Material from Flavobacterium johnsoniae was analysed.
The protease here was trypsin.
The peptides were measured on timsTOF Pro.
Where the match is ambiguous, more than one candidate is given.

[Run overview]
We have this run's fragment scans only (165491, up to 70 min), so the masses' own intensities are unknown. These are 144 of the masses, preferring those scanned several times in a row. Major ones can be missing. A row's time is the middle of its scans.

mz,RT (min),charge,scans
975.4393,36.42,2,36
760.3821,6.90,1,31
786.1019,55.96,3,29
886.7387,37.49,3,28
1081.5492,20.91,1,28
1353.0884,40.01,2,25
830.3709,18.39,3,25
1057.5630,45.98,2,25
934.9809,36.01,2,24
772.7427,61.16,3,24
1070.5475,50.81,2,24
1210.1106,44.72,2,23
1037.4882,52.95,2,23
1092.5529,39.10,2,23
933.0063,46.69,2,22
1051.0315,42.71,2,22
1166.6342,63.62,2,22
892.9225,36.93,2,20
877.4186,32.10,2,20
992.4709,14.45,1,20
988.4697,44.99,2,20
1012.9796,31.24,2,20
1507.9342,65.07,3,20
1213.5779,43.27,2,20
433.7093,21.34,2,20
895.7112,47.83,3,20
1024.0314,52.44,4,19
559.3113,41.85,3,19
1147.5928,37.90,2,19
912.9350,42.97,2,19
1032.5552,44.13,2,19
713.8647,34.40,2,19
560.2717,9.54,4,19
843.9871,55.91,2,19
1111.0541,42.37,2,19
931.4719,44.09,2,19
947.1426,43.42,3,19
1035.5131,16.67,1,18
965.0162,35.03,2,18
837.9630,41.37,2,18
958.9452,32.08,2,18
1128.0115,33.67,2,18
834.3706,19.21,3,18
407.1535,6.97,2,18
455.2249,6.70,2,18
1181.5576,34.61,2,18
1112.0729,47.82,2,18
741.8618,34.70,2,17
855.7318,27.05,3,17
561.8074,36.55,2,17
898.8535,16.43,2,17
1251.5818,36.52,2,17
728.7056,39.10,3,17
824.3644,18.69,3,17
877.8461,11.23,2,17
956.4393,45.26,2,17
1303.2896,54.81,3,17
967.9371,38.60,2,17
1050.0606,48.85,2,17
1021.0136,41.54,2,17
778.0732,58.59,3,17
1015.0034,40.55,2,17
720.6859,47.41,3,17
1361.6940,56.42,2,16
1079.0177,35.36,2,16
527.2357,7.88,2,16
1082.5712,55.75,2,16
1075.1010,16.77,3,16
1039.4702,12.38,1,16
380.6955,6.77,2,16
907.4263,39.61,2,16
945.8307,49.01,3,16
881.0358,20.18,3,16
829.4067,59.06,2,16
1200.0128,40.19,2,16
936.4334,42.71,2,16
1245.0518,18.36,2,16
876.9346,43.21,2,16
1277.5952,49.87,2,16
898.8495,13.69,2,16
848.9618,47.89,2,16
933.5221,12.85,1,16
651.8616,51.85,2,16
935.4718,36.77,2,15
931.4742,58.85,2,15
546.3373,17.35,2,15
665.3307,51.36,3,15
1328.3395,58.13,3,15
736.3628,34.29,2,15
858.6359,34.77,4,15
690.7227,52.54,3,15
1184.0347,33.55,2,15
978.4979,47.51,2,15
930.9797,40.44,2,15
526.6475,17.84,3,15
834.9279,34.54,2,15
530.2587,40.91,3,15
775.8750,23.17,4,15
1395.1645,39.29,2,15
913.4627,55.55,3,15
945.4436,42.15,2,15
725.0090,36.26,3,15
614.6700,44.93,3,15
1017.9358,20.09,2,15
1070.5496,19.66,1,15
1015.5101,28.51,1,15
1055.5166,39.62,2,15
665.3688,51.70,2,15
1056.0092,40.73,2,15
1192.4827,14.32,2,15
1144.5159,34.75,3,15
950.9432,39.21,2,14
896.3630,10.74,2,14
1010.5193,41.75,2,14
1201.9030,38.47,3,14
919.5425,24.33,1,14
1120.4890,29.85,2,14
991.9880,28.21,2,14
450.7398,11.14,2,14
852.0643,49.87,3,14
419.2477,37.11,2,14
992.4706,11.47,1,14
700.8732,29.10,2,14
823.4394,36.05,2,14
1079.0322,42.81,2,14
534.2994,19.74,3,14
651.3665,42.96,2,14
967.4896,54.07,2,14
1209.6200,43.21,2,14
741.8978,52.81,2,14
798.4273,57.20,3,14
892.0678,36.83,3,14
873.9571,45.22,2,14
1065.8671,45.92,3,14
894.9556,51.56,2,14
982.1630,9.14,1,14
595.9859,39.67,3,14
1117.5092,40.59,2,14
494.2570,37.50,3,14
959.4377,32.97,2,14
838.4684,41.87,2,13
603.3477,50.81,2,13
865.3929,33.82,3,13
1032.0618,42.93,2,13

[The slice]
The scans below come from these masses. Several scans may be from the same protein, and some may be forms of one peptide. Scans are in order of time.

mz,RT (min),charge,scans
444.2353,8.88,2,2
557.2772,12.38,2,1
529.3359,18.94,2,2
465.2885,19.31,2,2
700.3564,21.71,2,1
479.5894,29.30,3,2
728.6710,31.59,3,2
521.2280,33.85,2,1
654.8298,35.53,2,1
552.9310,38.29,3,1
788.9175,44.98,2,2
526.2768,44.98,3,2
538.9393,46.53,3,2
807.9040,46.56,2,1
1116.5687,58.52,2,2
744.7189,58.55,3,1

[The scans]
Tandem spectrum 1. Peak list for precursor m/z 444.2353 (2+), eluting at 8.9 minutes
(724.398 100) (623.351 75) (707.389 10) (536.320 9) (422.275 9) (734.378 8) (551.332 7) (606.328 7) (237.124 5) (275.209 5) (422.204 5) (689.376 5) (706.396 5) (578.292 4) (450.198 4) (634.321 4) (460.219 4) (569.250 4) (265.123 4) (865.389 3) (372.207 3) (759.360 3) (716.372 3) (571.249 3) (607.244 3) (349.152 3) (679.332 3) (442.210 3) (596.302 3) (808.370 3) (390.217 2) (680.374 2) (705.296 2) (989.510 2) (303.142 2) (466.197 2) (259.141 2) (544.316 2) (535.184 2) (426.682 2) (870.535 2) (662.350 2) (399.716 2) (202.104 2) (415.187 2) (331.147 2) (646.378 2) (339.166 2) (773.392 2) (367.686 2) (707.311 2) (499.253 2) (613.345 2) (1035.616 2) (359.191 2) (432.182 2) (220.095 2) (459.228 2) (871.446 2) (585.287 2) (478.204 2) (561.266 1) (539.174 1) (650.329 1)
Fragment annotation:
y2+ +KK 275.209
y3+ +F 422.275
y4+ +N 536.320
y5+ +S 623.351
y6+ +T 724.398
b2+ +YT 265.123
b4+ +SN 466.197
y5-NH3+ 606.328
y6-H2O+ 706.396
a2+ 237.124
int SNF 349.152
int NFK 390.217
int TSNF 450.198
Best match: YTSNFKK - 0.99
From: Uncharacterized protein (Fjoh_2866, A5FFY9)

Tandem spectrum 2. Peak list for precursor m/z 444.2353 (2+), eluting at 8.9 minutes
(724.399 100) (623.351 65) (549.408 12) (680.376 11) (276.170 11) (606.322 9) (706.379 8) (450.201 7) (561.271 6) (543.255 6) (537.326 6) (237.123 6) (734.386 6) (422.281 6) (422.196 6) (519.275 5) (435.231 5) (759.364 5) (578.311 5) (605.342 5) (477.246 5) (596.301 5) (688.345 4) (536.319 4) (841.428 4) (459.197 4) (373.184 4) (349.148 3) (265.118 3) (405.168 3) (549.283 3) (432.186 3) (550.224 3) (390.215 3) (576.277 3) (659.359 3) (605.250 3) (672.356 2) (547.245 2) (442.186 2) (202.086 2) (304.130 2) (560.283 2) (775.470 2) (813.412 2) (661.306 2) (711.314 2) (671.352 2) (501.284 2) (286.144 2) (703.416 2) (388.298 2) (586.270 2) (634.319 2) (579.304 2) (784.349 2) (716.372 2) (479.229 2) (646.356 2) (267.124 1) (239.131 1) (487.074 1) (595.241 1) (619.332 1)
The same precursor as scan 1 and at about the same time. The peaks in common include scan 1's b2+, y4+, y5+ and y6+.
Fragment annotation:
y4+ 536.319
y5+ +S 623.351
y6+ +T 724.399
b2+ +YT 265.118
y5-H2O+ 605.342
y5-NH3+ 606.322
a2+ 237.123
p-H2O++ 435.231
int FK 276.170
int SNF 349.148
int NFK 390.215
int TSNF 450.201
int SNFK 477.246
Best match: YTSNFKK - 0.99
From: Uncharacterized protein (Fjoh_2866, A5FFY9)

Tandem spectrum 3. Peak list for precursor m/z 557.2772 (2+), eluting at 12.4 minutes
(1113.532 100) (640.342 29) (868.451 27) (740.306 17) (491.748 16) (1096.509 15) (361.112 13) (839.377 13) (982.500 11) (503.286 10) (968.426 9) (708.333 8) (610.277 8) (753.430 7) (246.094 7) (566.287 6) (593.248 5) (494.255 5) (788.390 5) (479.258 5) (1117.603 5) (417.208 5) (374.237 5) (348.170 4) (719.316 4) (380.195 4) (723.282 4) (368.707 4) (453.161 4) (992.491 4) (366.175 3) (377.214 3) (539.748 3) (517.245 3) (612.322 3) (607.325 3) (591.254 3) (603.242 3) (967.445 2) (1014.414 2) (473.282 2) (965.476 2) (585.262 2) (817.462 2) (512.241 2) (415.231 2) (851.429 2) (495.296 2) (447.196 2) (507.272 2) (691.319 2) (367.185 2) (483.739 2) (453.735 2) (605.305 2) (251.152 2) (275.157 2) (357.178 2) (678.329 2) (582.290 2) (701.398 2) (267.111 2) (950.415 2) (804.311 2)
Fragment annotation:
y3+ +VQK 374.237
y4+ +E 503.286
y5+ +H 640.342
y6+ +L 753.430
y6++ 377.214
y7+ +D 868.451
y8+ +N 982.500
y8++ 491.748
b2+ +MN 246.094
b3+ +D 361.112
b6+ +LHE 740.306
b7+ +V 839.377
b8+ +Q 967.445
y6-NH3++ 368.707
y7-NH3+ 851.429
y8-NH3+ 965.476
b5-H2O+ 593.248
b6-NH3+ 723.282
b8-NH3+ 950.415
int LH 251.152
int HE 267.111
int EVQ 357.178
int LHE 380.195
Best match: MNDLHEVQK - 0.90
From: Uncharacterized protein (Fjoh_2866, A5FFY9)

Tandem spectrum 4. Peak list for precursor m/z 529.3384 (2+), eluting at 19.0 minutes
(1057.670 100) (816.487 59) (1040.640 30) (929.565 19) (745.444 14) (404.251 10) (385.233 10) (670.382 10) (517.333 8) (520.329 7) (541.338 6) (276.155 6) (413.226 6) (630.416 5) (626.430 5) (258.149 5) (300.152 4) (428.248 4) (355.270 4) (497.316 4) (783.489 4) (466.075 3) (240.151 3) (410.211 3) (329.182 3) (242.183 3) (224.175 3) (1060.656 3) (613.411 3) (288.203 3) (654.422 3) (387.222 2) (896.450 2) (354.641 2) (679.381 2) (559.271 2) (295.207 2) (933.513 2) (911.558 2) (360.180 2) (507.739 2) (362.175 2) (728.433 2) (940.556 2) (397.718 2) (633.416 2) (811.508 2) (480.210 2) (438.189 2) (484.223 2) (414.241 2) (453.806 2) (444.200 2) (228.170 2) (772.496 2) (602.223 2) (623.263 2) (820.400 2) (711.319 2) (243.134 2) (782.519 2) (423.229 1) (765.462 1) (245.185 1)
Fragment annotation:
y2+ +EK 276.155
y3+ +K 404.251
y4+ +I 517.333
y5+ +I 630.416
y6+ +D 745.444
y7+ +A 816.487
y8+ +I 929.565
b2+ +KI 242.183
b4+ +AD 428.248
b5+ +I 541.338
b6+ +I 654.422
b7+ +K 782.519
b8+ +E 911.558
y2-H2O+ 258.149
y3-NH3+ 387.222
y6-NH3+ 728.433
b2-H2O+ 224.175
b3-H2O+ 295.207
p-H2O++ 520.329
int IIK 355.270
Best match: KIADIIKEK - 0.99
From: Uncharacterized protein (Fjoh_2866, A5FFY9)

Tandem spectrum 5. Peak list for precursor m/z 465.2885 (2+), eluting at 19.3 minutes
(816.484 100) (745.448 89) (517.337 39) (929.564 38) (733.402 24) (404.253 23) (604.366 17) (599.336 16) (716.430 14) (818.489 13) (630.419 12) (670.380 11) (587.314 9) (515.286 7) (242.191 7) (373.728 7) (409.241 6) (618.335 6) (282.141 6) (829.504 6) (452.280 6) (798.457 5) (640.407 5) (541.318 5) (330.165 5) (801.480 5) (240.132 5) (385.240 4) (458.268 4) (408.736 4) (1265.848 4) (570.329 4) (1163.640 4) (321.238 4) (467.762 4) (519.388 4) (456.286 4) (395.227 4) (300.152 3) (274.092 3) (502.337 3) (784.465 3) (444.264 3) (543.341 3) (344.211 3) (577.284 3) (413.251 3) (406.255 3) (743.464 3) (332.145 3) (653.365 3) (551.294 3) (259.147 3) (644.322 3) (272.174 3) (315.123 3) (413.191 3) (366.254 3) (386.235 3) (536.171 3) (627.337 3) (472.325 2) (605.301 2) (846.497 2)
Compared with scan 4, this peptide measures about 128.10 Da lighter. Shared peaks include scan 4's y3+, y4+, y5+, y6+ and y7+. Shifted by that mass: that scan's b4+ to 300.152 (b3+ here).
Fragment annotation:
y3+ +KEK 404.253
y4+ +I 517.337
y5+ +I 630.419
y6+ +D 745.448
y7+ +A 816.484
b3+ +IAD 300.152
y3-H2O+ 386.235
b3-H2O+ 282.141
b4-H2O+ 395.227
p-H2O++ 456.286
p+ 929.564
Best match: IADIIKEK - 0.95
From: Uncharacterized protein (Fjoh_2866, A5FFY9)

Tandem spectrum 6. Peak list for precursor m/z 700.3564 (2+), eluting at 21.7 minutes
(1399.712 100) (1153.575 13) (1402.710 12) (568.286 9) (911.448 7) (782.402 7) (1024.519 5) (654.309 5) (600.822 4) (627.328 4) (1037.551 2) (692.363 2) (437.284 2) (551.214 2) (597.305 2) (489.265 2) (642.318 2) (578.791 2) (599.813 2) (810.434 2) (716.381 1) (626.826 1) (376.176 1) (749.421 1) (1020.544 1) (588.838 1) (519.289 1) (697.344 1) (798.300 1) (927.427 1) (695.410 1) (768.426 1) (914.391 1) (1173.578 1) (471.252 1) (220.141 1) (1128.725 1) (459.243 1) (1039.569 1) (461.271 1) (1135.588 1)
Fragment annotation:
y5+ 654.309
y6+ +K 782.402
y7+ +E 911.448
y8+ +L 1024.519
y9+ +E 1153.575
y10++ +V 626.826
b4+ 489.265
y9-H2O++ 568.286
b4-H2O+ 471.252
p+ 1399.712
Best match: FVELEKNTYEK - 0.99
From: Uncharacterized protein (Fjoh_2866, A5FFY9)

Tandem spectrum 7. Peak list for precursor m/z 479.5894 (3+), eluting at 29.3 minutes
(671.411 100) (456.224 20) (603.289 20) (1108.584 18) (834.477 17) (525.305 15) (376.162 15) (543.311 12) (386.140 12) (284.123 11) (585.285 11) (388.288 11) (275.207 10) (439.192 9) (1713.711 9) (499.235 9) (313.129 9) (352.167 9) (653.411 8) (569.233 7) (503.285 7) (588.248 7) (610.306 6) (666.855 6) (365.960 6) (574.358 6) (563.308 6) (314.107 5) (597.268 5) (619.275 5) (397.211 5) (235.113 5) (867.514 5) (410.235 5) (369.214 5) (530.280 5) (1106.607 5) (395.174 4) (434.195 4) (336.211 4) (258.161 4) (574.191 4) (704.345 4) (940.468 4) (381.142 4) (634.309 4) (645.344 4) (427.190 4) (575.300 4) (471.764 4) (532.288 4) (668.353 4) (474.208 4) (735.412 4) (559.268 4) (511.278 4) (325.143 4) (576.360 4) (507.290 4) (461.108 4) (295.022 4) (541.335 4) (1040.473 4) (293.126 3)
Fragment annotation:
y2+ +KK 275.207
y3+ +I 388.288
y5+ +AD 574.358
y6+ +P 671.411
y6++ 336.211
y7+ +Y 834.477
b4+ 456.224
b5+ +F 603.289
y6-H2O+ 653.411
b4-NH3+ 439.192
b5-H2O+ 585.285
a5+ 575.300
int PAD 284.123
int NNF 376.162
int PADI 397.211
int PADIK 525.305
Best match: NLNNFYPADIKK - 0.99
From: Uncharacterized protein (Fjoh_2866, A5FFY9)

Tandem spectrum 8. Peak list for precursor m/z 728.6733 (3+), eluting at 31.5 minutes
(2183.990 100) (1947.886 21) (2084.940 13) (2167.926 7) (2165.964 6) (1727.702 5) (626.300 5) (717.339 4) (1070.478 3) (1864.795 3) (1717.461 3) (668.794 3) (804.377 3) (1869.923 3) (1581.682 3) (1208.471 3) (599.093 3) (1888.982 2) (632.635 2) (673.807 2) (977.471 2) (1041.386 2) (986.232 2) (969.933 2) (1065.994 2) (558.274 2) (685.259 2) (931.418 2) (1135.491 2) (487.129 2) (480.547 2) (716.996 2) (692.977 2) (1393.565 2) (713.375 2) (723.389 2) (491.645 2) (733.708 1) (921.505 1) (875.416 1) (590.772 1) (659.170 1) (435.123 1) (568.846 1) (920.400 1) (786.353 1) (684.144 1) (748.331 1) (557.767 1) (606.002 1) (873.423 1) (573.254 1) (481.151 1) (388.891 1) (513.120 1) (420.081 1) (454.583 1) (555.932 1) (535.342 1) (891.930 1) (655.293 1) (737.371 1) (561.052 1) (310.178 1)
Fragment annotation:
y2+ +YK 310.178
y7+ 977.471
y8++ +H 557.767
y9++ +H 626.300
y11++ +DE 748.331
y13++ +HL 873.423
y15+ +SD 1947.886
y16+ +H 2084.940
b7+ 804.377
b9+ +EH 1070.478
b11++ +HE 668.794
b7-H2O+ 786.353
Best match: VHSDHLDEHHEMLFFYK - 0.99
From: Uncharacterized protein (Fjoh_2866, A5FFY9)

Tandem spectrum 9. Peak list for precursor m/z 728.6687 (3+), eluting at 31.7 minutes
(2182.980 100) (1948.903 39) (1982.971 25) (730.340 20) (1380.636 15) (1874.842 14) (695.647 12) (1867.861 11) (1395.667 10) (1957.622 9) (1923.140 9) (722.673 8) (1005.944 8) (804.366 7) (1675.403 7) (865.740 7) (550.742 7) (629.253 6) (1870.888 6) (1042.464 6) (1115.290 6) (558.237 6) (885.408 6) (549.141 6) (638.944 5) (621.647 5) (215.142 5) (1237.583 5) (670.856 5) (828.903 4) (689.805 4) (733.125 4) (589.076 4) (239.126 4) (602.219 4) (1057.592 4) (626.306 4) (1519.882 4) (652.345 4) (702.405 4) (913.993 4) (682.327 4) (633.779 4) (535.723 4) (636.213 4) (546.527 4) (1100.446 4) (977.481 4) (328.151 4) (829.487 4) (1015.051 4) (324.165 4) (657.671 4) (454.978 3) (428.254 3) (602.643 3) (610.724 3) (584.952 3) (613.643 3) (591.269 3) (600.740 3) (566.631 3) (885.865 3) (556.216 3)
The same precursor as scan 8 and at about the same time. The peaks in common include scan 8's b7+, y7+ and y9++.
Fragment annotation:
y7+ 977.481
y9++ +HH 626.306
y10+ +E 1380.636
y16+++ 695.647
b3+ +VHS 324.165
b7+ 804.366
b15+ 1874.842
b5-H2O+ 558.237
p-H2O+++ 722.673
Best match: VHSDHLDEHHEMLFFYK - 0.90
From: Uncharacterized protein (Fjoh_2866, A5FFY9)

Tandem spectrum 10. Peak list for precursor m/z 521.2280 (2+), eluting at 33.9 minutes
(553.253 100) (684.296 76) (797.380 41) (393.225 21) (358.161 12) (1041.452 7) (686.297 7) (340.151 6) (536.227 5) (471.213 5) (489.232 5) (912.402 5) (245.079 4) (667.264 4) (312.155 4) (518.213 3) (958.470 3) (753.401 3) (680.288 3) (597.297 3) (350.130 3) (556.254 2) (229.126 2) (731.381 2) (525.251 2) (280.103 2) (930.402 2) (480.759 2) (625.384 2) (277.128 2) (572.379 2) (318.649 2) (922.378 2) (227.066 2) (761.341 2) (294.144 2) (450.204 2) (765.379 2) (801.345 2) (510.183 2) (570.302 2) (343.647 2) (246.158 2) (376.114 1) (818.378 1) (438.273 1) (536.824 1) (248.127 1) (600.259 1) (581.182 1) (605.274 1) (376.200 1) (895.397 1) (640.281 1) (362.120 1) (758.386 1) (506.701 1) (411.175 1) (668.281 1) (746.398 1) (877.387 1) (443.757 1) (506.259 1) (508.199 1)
Fragment annotation:
y2+ +AR 246.158
y3+ +F 393.225
y4+ +C(cam) 553.253
y4++ 277.128
y5+ +M 684.296
y6+ +L 797.380
y7+ +D 912.402
b2+ +ED 245.079
b3+ +L 358.161
y2-NH3+ 229.126
y3-NH3+ 376.200
y4-NH3+ 536.227
y5-NH3+ 667.264
y7-NH3+ 895.397
b2-H2O+ 227.066
b3-H2O+ 340.151
p+ 1041.452
int MC(cam)FA 510.183
Best match: EDLMC(cam)FAR - 0.99
From: Uncharacterized protein (Fjoh_2866, A5FFY9)

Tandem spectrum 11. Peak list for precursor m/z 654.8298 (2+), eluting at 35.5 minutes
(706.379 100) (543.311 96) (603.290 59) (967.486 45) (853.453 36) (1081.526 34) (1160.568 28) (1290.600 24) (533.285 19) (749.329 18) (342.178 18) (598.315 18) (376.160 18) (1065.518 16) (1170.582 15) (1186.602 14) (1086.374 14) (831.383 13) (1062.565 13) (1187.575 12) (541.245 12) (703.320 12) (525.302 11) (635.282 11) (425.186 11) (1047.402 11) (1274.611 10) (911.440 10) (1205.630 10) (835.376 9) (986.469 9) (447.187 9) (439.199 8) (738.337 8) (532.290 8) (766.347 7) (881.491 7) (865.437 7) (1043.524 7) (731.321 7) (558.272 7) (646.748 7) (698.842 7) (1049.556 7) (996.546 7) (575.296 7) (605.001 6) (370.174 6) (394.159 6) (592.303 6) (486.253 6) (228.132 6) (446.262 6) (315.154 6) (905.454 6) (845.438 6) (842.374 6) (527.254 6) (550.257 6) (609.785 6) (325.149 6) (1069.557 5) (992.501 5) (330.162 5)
Against scan 7, the neutral mass is about 128.10 Da lighter. Shared peaks include that scan's b5+. Shifted by that mass: scan 7's y5+ to 446.262 (y4+ here), y6+ to 543.311 (y5+ here), y7+ to 706.379 (y6+ here).
Fragment annotation:
y4+ 446.262
y5+ +P 543.311
y6+ +Y 706.379
y7+ +F 853.453
y8+ +N 967.486
y9+ +N 1081.526
b2+ +NL 228.132
b3+ +N 342.178
b5+ +NF 603.290
b6+ +Y 766.347
y5-H2O+ 525.302
b3-NH3+ 325.149
b4-NH3+ 439.199
b6-NH3+ 749.329
a5+ 575.296
int NNF 376.160
int YPAD 447.187
Best match: NLNNFYPADIK - 0.99
From: Uncharacterized protein (Fjoh_2866, A5FFY9)

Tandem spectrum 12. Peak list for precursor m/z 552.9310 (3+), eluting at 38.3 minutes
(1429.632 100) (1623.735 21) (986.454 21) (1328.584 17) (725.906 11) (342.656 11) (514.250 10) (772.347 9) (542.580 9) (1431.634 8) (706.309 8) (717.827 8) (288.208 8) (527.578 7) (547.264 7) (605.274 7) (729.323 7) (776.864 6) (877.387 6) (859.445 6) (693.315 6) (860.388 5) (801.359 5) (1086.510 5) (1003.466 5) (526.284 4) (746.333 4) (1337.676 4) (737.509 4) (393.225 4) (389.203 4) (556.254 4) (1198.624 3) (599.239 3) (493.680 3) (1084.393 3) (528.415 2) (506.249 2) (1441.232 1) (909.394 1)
Fragment annotation:
y3+ +FAR 393.225
y10+ 1328.584
y11+ +T 1429.632
b7+ 860.388
b11++ 706.309
b9-H2O+ 1086.510
Best match: NLTMREDLMC(cam)FAR - 0.90
From: Uncharacterized protein (Fjoh_2866, A5FFY9)

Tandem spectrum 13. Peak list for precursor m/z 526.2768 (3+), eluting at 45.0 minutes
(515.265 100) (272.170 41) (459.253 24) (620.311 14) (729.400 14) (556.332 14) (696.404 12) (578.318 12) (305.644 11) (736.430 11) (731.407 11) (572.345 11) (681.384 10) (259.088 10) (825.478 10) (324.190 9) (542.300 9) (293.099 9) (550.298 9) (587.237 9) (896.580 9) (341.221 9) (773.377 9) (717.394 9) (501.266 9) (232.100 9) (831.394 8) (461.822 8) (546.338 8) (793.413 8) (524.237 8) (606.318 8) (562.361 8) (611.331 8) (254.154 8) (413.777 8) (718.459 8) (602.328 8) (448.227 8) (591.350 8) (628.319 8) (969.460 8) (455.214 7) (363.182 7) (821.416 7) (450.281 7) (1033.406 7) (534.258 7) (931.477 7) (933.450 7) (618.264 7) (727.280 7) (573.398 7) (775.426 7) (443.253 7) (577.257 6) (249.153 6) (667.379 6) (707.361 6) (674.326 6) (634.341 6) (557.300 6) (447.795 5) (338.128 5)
Fragment annotation:
y2+ +PR 272.170
y4+ +QD 515.265
y6+ +TI 729.400
y8-H2O+ 969.460
b4-H2O+ 459.253
b5-H2O+ 572.345
b8-H2O+ 931.477
int SLLE 443.253
Best match: YLSLLEETIQDPR - 0.90
From: Uncharacterized protein (Fjoh_2866, A5FFY9)

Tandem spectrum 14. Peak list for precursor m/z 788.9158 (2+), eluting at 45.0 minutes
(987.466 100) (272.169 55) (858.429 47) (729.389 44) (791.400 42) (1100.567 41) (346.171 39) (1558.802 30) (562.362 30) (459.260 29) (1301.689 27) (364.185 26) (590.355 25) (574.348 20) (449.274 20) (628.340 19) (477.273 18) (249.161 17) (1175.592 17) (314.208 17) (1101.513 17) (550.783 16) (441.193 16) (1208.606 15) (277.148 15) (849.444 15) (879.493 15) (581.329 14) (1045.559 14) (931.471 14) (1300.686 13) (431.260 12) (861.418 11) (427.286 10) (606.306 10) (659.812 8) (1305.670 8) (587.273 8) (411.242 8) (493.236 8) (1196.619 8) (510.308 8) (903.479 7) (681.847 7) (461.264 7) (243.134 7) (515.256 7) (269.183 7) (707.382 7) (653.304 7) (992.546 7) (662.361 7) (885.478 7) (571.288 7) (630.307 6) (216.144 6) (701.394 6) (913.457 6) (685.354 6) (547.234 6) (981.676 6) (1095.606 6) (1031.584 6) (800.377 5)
The same neutral mass as scan 13, in a different charge state and at about the same time. The peaks in common include that scan's y2+, y4+ and y6+.
Fragment annotation:
y2+ +PR 272.169
y4+ +QD 515.256
y5+ +I 628.340
y6+ +T 729.389
y7+ +E 858.429
y8+ +E 987.466
y9+ +L 1100.567
y9++ 550.783
y11+ +SL 1300.686
y12++ +L 707.382
b3+ +YLS 364.185
b4+ +L 477.273
b5+ +L 590.355
b11+ 1305.670
y10-NH3+ 1196.619
b3-H2O+ 346.171
b4-H2O+ 459.260
b6-H2O+ 701.394
b8-H2O+ 931.471
a2+ 249.161
a4+ 449.274
a5+ 562.362
int LE 243.134
int LSL 314.208
Best match: YLSLLEETIQDPR - 0.99
From: Uncharacterized protein (Fjoh_2866, A5FFY9)

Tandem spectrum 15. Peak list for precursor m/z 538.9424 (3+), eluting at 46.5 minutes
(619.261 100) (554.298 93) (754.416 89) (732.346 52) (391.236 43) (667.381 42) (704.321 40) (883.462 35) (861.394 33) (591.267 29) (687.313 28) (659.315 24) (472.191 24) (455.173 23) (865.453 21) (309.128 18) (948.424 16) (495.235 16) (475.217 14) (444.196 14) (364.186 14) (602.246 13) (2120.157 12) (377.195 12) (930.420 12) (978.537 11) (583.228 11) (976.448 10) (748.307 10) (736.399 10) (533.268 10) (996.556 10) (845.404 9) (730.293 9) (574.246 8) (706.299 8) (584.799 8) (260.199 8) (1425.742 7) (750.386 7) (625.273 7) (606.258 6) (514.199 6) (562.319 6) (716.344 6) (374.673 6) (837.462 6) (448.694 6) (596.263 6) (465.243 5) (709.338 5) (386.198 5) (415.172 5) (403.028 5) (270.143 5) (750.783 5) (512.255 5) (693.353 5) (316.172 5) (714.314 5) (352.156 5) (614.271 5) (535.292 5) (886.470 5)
Fragment annotation:
y2+ +LK 260.199
y3+ +M 391.236
y4+ +Y 554.298
y5+ +L 667.381
y6+ +S 754.416
y7+ +E 883.462
y8+ +L 996.556
b3+ +GNH 309.128
b4+ +Y 472.191
b5+ +F 619.261
b6+ +L 732.346
b7+ +E 861.394
b8+ +S 948.424
y6-H2O+ 736.399
y7-H2O+ 865.453
y8-H2O+ 978.537
y11-H2O+ 1425.742
b4-NH3+ 455.173
b5-NH3+ 602.246
b8-H2O+ 930.420
a4+ 444.196
a5+ 591.267
p-NH3+++ 533.268
int SLY 364.186
int NHY 415.172
Best match: GNHYFLESLYMLK - 0.99
From: Uncharacterized protein (Fjoh_2866, A5FFY9)

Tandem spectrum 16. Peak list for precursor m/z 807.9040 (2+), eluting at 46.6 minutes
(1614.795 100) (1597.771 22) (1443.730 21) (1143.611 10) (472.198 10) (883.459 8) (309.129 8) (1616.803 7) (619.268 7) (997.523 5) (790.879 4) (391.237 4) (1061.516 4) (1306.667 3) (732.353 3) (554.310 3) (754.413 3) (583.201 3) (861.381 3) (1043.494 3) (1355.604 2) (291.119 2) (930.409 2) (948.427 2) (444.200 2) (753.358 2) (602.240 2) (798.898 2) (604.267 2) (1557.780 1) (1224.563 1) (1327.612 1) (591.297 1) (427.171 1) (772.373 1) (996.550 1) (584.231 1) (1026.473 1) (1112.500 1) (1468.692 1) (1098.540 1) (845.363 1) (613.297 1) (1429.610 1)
The same neutral mass as scan 15, in a different charge state and at about the same time. Recurring here: that scan's b6+, b7+, b8+, y3+, y4+, y6+, y7+ and y8+.
Fragment annotation:
y3+ +MLK 391.237
y4+ +Y 554.310
y6+ +SL 754.413
y7+ +E 883.459
y8+ +L 996.550
y9+ +F 1143.611
y10+ +Y 1306.667
y11+ +H 1443.730
y12+ +N 1557.780
b3+ +GNH 309.129
b4+ +Y 472.198
b5+ +F 619.268
b6+ +L 732.353
b7+ +E 861.381
b8+ +S 948.427
b9+ +L 1061.516
b10+ +Y 1224.563
b11+ +M 1355.604
b12+ +L 1468.692
b3-H2O+ 291.119
b5-NH3+ 602.240
b8-H2O+ 930.409
b9-H2O+ 1043.494
b10-NH3++ 604.267
a4+ 444.200
a11+ 1327.612
p-H2O++ 798.898
p+ 1614.795
Best match: GNHYFLESLYMLK - 0.99
From: Uncharacterized protein (Fjoh_2866, A5FFY9)

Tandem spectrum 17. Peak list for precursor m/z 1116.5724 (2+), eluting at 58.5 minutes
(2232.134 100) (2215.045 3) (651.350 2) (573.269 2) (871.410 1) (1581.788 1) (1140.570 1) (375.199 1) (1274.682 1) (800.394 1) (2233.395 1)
Fragment annotation:
y3+ +NNK 375.199
y5+ +LY 651.350
y10+ 1274.682
b5+ 573.269
b7+ +NL 800.394
b14+ 1581.788
b11-H2O+ 1140.570
p+ 2232.134
Best match: FPVNDNLASLSFLYLYNNK - 0.90
From: Uncharacterized protein (Fjoh_2866, A5FFY9)

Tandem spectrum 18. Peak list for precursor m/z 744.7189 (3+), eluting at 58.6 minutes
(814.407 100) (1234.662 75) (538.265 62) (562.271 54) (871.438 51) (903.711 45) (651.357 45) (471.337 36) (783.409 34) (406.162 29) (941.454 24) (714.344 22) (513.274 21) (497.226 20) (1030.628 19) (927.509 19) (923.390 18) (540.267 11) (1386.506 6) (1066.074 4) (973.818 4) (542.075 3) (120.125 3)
Fragment annotation:
y4+ 538.265
y5+ +L 651.357
y6+ +Y 814.407
y7+ +L 927.509
b8+ 871.438
b9-NH3+ 941.454
Best match: FPVNDNLASLSFLYLYNNK - 0.90
From: Uncharacterized protein (Fjoh_2866, A5FFY9)

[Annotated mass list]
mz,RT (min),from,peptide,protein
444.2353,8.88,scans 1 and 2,YTSNFKK,Uncharacterized protein (A5FFY9)
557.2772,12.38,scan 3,MNDLHEVQK,Uncharacterized protein (A5FFY9)
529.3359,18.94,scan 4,KIADIIKEK,Uncharacterized protein (A5FFY9)
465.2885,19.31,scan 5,IADIIKEK,Uncharacterized protein (A5FFY9)
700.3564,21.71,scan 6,FVELEKNTYEK,Uncharacterized protein (A5FFY9)
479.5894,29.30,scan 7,NLNNFYPADIKK,Uncharacterized protein (A5FFY9)
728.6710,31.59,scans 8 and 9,VHSDHLDEHHEMLFFYK,Uncharacterized protein (A5FFY9)
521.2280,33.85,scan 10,EDLMC(cam)FAR,Uncharacterized protein (A5FFY9)
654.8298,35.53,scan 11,NLNNFYPADIK,Uncharacterized protein (A5FFY9)
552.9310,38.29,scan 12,NLTMREDLMC(cam)FAR,Uncharacterized protein (A5FFY9)
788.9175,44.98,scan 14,YLSLLEETIQDPR,Uncharacterized protein (A5FFY9)
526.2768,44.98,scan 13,YLSLLEETIQDPR,Uncharacterized protein (A5FFY9)
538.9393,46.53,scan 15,GNHYFLESLYMLK,Uncharacterized protein (A5FFY9)
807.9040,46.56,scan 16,GNHYFLESLYMLK,Uncharacterized protein (A5FFY9)
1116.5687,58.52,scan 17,FPVNDNLASLSFLYLYNNK,Uncharacterized protein (A5FFY9)
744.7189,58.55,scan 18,FPVNDNLASLSFLYLYNNK,Uncharacterized protein (A5FFY9)

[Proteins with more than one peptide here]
- Scans 1, 2, 3, 4, 5, 6, 7, 8, 9, 10, 11, 12, 13, 14, 15, 16, 17 and 18: 13 peptides of Uncharacterized protein (Fjoh_2866, A5FFY9). These scans cover residues 273-324, 350-366, 392-404, 434-442, 450-461, 470-480 and 500-508 of its 514 residues.